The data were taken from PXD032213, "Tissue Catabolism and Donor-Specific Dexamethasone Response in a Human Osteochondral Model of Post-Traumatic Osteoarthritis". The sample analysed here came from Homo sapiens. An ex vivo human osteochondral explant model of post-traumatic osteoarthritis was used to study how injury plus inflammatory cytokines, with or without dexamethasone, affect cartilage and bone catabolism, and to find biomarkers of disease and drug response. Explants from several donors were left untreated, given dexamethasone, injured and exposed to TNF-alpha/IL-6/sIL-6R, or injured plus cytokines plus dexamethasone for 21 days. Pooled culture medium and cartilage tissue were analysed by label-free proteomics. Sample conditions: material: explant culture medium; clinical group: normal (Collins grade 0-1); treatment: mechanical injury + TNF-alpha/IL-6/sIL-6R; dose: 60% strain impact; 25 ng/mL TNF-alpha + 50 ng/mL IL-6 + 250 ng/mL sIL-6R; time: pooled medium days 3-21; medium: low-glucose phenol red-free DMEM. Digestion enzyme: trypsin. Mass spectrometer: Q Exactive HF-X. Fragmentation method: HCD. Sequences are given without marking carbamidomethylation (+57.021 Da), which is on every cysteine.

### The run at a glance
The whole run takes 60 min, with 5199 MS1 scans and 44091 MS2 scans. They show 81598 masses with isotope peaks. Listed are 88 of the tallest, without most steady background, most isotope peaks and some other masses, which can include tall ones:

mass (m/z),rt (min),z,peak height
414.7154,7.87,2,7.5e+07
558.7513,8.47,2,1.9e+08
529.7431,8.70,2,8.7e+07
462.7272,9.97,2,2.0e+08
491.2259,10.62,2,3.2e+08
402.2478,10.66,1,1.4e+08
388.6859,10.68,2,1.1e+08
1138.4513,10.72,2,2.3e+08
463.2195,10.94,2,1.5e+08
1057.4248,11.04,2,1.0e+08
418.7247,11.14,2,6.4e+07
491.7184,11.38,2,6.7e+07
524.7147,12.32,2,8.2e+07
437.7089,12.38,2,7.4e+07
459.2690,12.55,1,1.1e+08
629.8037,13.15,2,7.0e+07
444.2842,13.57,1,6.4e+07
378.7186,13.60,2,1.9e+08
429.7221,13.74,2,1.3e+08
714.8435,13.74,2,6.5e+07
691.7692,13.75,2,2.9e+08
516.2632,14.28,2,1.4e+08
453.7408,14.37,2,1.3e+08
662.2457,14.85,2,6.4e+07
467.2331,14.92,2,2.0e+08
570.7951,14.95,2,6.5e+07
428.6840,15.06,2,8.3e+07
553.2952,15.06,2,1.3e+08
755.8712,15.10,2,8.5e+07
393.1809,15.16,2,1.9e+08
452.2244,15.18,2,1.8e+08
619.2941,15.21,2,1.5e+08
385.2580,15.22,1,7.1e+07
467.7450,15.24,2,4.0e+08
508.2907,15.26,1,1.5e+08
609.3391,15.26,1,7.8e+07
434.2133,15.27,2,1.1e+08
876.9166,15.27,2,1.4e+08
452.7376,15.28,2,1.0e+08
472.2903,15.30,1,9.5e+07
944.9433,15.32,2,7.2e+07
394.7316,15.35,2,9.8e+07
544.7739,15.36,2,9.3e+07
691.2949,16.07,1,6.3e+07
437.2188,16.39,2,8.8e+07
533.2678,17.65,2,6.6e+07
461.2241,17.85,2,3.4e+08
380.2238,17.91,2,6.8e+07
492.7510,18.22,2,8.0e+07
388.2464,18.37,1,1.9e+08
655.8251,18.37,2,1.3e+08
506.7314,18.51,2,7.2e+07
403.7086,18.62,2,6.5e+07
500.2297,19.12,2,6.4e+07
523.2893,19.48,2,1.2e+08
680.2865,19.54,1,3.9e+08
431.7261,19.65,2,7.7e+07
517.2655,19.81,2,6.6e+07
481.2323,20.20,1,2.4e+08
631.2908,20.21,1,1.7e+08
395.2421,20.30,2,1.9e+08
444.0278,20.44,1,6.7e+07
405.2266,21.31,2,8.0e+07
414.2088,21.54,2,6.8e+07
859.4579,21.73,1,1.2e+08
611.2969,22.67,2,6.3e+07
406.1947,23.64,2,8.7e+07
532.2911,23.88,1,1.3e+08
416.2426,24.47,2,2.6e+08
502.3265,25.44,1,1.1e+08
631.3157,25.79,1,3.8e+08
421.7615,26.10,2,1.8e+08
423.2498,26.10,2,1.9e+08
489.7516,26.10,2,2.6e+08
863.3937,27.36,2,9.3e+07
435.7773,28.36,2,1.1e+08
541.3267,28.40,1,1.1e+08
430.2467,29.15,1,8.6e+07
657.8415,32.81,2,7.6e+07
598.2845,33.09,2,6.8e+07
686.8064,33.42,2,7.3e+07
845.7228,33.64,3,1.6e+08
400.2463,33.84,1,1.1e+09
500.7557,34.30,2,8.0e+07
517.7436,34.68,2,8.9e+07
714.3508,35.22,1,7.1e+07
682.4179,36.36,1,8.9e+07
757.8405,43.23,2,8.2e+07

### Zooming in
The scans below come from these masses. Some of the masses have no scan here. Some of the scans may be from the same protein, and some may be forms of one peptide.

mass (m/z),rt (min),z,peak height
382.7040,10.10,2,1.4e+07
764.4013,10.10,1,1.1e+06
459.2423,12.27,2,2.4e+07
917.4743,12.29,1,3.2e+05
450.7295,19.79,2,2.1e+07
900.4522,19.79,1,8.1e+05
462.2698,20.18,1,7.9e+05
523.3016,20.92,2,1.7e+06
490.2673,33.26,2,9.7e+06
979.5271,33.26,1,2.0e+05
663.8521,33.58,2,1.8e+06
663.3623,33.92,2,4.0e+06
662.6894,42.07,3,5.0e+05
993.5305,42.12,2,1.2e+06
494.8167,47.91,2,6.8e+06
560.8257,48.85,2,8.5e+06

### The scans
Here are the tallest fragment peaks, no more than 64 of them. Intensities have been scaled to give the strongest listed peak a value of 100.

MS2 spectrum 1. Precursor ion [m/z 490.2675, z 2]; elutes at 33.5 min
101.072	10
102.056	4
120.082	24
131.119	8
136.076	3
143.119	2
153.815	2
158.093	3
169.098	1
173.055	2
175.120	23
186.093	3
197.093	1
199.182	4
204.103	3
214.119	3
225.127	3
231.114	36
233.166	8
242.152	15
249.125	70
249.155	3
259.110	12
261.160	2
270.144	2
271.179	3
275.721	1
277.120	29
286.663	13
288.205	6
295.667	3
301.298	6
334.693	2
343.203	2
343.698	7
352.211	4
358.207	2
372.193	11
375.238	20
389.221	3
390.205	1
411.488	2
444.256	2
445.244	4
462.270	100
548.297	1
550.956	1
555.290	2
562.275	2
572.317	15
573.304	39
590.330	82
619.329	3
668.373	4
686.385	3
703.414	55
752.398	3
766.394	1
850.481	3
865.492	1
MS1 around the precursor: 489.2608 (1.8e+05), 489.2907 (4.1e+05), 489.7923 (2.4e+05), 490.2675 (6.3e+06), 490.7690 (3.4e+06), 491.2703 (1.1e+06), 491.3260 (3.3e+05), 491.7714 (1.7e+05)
Sequence: EFLQSSLR
Certainty: secure, 99%
Protein: Interleukin-6 (IL6, P05231)
Peaks accounted for:
- 101.072: imm Q
- 102.056: a1
- 120.082: imm F
- 158.093: y1-NH3
- 175.120: y1
- 233.166: int. FL-CO
- 242.152: int. LQ
- 249.125: a2
- 259.110: b2-H2O
- 261.160: int. FL
- 271.179: y2-NH3
- 277.120: b2
- 286.663: y5-H2O^2
- 288.205: y2
- 295.667: y5^2
- 343.203: y6-H2O^2
- 343.698: y6-NH3^2
- 352.211: y6^2
- 358.207: y3-NH3
- 372.193: b3-H2O
- 375.238: y3
- 389.221: int. FLQ
- 390.205: b3
- 444.256: y4-H2O
- 445.244: y4-NH3
- 462.270: y4
- 572.317: y5-H2O
- 573.304: y5-NH3
- 590.330: y5
- 686.385: y6-NH3
- 703.414: y6
- 850.481: y7

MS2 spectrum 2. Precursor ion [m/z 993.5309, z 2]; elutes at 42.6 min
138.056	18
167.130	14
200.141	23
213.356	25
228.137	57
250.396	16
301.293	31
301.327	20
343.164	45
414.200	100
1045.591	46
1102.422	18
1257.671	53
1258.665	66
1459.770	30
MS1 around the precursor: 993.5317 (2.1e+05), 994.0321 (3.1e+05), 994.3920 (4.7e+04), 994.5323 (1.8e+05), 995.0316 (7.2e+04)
Sequence: NLDAITTPDPTTNASLLTK
Certainty: probable, 90%
Protein: Interleukin-6 (IL6, P05231)
Peaks accounted for:
- 200.141: a2
- 228.137: b2
- 343.164: b3
- 414.200: b4
- 1045.591: y10
- 1257.671: y12
- 1258.665: y12 iso1
- 1459.770: y14

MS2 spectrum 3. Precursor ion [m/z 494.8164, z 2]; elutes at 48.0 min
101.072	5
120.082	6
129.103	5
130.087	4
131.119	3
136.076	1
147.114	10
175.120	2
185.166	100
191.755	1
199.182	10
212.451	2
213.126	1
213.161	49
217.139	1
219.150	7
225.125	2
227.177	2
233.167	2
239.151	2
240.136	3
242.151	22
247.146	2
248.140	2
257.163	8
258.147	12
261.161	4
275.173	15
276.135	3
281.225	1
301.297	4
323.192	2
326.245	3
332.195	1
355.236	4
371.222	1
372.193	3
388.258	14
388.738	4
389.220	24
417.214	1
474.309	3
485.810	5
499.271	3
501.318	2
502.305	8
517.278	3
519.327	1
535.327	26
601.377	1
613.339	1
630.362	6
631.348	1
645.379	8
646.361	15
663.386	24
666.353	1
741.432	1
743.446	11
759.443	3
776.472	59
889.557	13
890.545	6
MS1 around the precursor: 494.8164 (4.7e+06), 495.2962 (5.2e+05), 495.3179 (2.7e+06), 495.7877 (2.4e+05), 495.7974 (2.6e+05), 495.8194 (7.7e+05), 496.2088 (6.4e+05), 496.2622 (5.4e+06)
Sequence: VLIQFLQK
Certainty: secure, 99%
Protein: Interleukin-6 (IL6, P05231)
Peaks accounted for:
- 101.072: imm Q
- 120.082: imm F
- 129.103: y1-H2O
- 130.087: y1-NH3
- 147.114: y1
- 185.166: a2
- 199.182: int. LI-CO
- 213.161: b2
- 227.177: int. LI
- 233.167: int. FL-CO
- 242.151: int. IQ
- 248.140: int. QF-CO
- 257.163: y2-H2O
- 258.147: y2-NH3
- 261.161: int. FL
- 275.173: y2
- 276.135: int. QF
- 326.245: b3
- 332.195: y5^2
- 355.236: int. LIQ
- 388.258: y3
- 388.738: y6^2
- 389.220: int. IQF
- 485.810: parent-H2O^2
- 502.305: int. LIQF
- 517.278: int. QFLQ
- 535.327: y4
- 601.377: b5
- 646.361: y5-NH3
- 663.386: y5
- 759.443: y6-NH3
- 776.472: y6
- 889.557: y7

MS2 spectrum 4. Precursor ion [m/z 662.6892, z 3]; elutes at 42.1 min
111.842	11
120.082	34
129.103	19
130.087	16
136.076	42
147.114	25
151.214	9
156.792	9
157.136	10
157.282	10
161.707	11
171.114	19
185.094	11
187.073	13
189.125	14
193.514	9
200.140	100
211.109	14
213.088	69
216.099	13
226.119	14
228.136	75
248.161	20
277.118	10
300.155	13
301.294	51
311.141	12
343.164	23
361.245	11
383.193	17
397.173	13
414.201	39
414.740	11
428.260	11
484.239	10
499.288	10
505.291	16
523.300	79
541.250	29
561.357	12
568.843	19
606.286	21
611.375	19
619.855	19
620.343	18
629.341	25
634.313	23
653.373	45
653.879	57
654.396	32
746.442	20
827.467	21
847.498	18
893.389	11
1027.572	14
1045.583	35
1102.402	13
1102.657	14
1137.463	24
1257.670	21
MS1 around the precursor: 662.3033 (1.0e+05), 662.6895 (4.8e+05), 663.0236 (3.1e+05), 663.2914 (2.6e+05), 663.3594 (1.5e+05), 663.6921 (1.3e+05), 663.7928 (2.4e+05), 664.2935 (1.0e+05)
The same neutral mass as scan 2, in a different charge state. The peaks in common include that scan's b2, b3, b4, y10 and y12.
Sequence: NLDAITTPDPTTNASLLTK
Certainty: secure, 99%
Protein: Interleukin-6 (IL6, P05231)
Peaks accounted for:
- 129.103: y1-H2O
- 130.087: y1-NH3
- 147.114: y1
- 185.094: int. PD-CO
- 187.073: int. DA
- 200.140: a2
- 211.109: b2-NH3
- 213.088: int. PD
- 216.099: int. TN
- 228.136: b2
- 248.161: y2
- 300.155: int. LDA
- 343.164: b3
- 361.245: y3
- 397.173: b4-NH3
- 414.201: b4
- 523.300: y10^2
- 561.357: y5
- 620.343: y12-H2O^2
- 629.341: y12^2
- 746.442: y7
- 847.498: y8
- 1027.572: y10-H2O
- 1045.583: y10
- 1257.670: y12

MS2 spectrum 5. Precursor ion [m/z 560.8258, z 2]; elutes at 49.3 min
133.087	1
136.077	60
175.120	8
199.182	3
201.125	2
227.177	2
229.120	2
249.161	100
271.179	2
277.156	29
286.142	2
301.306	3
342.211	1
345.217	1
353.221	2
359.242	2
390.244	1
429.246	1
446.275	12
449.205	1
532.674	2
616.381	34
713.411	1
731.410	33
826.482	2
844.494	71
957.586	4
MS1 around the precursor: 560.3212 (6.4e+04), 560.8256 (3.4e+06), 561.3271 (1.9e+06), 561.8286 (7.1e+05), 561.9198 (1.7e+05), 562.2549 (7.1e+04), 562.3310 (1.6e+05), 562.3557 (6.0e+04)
Sequence: YILDGISALR
Certainty: secure, 99%
Protein: Interleukin-6 (IL6, P05231)
Peaks accounted for:
- 136.077: imm Y
- 175.120: y1
- 199.182: int. IL-CO
- 201.125: int. IS
- 227.177: int. IL
- 229.120: int. LD
- 249.161: a2
- 271.179: y2-NH3
- 277.156: b2
- 286.142: int. LDG
- 359.242: y3
- 390.244: b3
- 429.246: y4-NH3
- 446.275: y4
- 616.381: y6
- 731.410: y7
- 826.482: y8-H2O
- 844.494: y8
- 957.586: y9

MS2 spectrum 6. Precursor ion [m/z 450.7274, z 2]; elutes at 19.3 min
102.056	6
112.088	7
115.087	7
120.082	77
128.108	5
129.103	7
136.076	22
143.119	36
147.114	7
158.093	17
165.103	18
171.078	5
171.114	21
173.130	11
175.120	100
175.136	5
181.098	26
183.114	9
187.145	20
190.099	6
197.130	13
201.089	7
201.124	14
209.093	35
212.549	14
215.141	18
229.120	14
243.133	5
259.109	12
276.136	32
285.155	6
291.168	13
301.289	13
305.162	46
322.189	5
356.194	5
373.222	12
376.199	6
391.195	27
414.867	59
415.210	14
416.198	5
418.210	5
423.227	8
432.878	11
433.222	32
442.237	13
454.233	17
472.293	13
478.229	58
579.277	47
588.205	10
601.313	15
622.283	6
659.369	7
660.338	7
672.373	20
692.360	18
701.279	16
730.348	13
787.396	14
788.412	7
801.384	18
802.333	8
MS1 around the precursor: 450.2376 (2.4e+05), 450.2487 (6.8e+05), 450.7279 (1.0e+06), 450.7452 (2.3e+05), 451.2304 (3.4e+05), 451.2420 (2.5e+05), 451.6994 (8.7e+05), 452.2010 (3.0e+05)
Sequence: [Gln->pyro-Glu]-QPLTSSER
Certainty: secure, 99%
Protein: Interleukin-6 (IL6, P05231)
Peaks accounted for:
- 102.056: imm E
- 112.088: imm R-NH3
- 158.093: y1-NH3
- 175.120: y1
- 181.098: a2
- 209.093: b2
- 391.195: y3
- 423.227: b4
- 478.229: y4
- 579.277: y5
- 692.360: y6

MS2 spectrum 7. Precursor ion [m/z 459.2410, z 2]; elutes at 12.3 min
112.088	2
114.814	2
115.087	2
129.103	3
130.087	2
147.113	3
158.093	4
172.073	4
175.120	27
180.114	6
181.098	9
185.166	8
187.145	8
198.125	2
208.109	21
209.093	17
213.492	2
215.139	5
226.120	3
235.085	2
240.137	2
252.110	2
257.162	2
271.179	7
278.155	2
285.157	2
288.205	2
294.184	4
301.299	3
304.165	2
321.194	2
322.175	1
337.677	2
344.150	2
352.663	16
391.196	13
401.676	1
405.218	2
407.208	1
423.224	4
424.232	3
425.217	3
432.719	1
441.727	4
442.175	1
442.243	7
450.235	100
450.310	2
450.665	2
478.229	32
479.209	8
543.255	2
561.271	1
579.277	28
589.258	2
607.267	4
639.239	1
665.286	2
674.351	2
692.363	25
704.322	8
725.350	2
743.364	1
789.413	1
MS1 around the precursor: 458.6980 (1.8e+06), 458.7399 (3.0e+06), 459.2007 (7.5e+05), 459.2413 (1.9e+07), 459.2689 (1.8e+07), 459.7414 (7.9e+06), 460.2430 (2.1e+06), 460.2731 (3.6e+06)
Against scan 6, the neutral mass is about 17.03 Da heavier. Recurring here: scan 6's y1, y3, y4, y5 and y6. Shifted by that mass: scan 6's b2 to 226.120.
Sequence: QPLTSSER
Certainty: secure, 99%
Protein: Interleukin-6 (IL6, P05231)
Peaks accounted for:
- 112.088: imm R-NH3
- 158.093: y1-NH3
- 175.120: y1
- 187.145: int. LT-CO
- 198.125: a2
- 208.109: b2-H2O
- 209.093: b2-NH3
- 215.139: int. LT
- 226.120: b2
- 304.165: y2
- 321.194: b3-H2O
- 322.175: b3-NH3
- 337.677: y6-H2O^2
- 391.196: y3
- 423.224: b4-NH3
- 450.235: parent-H2O^2
- 478.229: y4
- 561.271: y5-H2O
- 579.277: y5
- 674.351: y6-H2O
- 692.363: y6
- 725.350: b7-H2O
- 743.364: b7
- 789.413: y7

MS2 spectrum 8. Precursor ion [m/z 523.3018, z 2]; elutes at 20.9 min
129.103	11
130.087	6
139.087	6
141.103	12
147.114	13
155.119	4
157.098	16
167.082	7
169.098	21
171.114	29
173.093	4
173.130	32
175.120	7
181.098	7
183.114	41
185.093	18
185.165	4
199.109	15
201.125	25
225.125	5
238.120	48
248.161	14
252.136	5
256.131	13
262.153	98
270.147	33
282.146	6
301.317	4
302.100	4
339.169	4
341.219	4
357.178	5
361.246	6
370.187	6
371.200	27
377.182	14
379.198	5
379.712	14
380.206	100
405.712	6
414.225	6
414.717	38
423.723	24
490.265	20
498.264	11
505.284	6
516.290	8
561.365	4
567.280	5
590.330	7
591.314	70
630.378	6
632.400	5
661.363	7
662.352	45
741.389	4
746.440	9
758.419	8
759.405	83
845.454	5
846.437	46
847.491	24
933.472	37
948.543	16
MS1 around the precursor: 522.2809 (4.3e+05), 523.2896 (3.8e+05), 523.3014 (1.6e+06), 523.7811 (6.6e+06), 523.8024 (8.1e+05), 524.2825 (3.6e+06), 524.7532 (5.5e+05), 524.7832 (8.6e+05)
Relative to scan 4, the neutral mass is about 940.46 Da lighter. The peaks in common include that scan's y1, y2, y3, y5, y7 and y8.
Sequence: PTTNASLLTK
Certainty: probable, 90%
Protein: Interleukin-6 (IL6, P05231)
Peaks accounted for:
- 129.103: y1-H2O
- 130.087: y1-NH3
- 147.114: y1
- 171.114: a2
- 181.098: b2-H2O
- 199.109: b2
- 248.161: y2
- 282.146: b3-H2O
- 361.246: y3
- 561.365: y5
- 632.400: y6
- 746.440: y7
- 847.491: y8
- 948.543: y9

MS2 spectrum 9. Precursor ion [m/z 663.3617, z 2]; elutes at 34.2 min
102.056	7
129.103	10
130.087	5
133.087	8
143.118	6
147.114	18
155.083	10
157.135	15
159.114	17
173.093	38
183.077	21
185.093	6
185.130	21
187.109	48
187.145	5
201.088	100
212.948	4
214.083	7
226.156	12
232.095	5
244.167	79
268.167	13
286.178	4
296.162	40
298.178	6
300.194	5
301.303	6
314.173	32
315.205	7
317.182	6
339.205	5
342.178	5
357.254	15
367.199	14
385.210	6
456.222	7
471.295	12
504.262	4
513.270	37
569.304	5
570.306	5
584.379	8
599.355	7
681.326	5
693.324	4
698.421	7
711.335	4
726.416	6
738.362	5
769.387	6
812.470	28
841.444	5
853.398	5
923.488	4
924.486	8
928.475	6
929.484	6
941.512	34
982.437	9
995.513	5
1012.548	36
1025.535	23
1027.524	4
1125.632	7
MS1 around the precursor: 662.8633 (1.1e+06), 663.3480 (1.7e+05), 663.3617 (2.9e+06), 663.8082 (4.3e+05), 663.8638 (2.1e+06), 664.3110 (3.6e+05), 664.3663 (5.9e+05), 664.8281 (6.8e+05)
Sequence: EALAENNLNLPK
Certainty: secure, 99%
Protein: Interleukin-6 (IL6, P05231)
Peaks accounted for:
- 102.056: a1
- 129.103: y1-H2O
- 130.087: y1-NH3
- 147.114: y1
- 157.135: int. AL-CO
- 173.093: a2
- 183.077: b2-H2O
- 185.130: int. AL
- 201.088: b2
- 226.156: y2-H2O
- 244.167: y2
- 286.178: a3
- 296.162: b3-H2O
- 314.173: b3
- 342.178: int. NNL
- 357.254: y3
- 367.199: b4-H2O
- 385.210: b4
- 456.222: int. NNLN
- 471.295: y4
- 584.379: y5
- 698.421: y6
- 812.470: y7
- 924.486: y8-NH3
- 941.512: y8
- 995.513: y9-NH3
- 1012.548: y9
- 1125.632: y10

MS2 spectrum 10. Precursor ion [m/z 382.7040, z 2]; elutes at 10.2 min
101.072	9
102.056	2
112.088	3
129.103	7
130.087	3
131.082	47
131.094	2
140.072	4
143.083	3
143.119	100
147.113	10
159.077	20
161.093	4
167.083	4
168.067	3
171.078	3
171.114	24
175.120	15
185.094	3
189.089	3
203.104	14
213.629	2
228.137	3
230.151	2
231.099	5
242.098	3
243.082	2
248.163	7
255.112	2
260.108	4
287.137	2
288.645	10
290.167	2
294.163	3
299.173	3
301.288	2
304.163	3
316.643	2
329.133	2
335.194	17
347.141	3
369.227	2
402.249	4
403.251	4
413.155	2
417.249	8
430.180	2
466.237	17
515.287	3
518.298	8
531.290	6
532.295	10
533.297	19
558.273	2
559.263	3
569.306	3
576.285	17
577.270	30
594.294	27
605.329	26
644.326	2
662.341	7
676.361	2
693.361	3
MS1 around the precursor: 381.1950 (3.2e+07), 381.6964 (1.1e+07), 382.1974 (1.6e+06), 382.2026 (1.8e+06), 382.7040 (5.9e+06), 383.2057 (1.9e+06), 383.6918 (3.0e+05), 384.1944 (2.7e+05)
Sequence: AVQMSTK
Certainty: secure, 99%
Protein: Interleukin-6 (IL6, P05231)
Peaks accounted for:
- 101.072: imm Q
- 129.103: y1-H2O
- 130.087: y1-NH3
- 143.119: a2
- 147.113: y1
- 161.093: int. ST-CO
- 171.078: int. ST-H2O
- 171.114: b2
- 189.089: int. ST
- 228.137: int. VQ
- 230.151: y2-H2O
- 248.163: y2
- 260.108: int. QM
- 288.645: y5-H2O^2
- 299.173: b3
- 335.194: y3
- 347.141: int. QMS
- 466.237: y4
- 576.285: y5-H2O
- 577.270: y5-NH3
- 594.294: y5
- 693.361: y6

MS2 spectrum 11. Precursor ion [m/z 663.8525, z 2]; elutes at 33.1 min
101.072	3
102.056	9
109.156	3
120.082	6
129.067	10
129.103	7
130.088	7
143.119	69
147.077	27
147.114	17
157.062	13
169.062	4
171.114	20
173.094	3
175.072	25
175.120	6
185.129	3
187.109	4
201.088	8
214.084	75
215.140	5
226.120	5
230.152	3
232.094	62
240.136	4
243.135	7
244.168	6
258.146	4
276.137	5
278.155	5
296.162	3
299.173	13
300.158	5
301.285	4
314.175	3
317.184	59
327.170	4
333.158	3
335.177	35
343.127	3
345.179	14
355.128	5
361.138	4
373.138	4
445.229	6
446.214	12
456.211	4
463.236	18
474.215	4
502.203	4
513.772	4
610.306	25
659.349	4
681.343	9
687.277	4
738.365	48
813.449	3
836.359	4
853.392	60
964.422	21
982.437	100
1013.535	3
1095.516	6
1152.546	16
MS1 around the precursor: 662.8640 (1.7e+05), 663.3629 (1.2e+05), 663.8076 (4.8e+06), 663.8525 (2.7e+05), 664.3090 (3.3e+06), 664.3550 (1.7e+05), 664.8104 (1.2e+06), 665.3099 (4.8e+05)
Sequence: not identified

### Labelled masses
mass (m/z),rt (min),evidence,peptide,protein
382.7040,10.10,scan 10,AVQMSTK,IL6
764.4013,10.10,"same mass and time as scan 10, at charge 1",AVQMSTK,IL6
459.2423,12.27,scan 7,QPLTSSER,IL6
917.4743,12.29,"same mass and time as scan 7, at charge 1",QPLTSSER,IL6
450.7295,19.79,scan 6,[Gln->pyro-Glu]-QPLTSSER,IL6
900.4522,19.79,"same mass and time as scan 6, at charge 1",[Gln->pyro-Glu]-QPLTSSER,IL6
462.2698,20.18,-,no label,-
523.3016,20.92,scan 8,PTTNASLLTK,IL6
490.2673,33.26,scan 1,EFLQSSLR,IL6
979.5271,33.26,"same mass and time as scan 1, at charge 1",EFLQSSLR,IL6
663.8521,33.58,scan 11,no label,-
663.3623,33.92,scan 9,EALAENNLNLPK,IL6
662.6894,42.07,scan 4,NLDAITTPDPTTNASLLTK,IL6
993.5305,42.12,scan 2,NLDAITTPDPTTNASLLTK,IL6
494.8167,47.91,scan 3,VLIQFLQK,IL6
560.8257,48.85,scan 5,YILDGISALR,IL6

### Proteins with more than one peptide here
- Scans 1, 2, 3, 4, 5, 6, 7, 8, 9 and 10: 8 peptides of Interleukin-6 (IL6, P05231). These scans cover residues 45-52, 59-68, 83-94, 142-156, 160-178 and 200-207 of its 212 residues.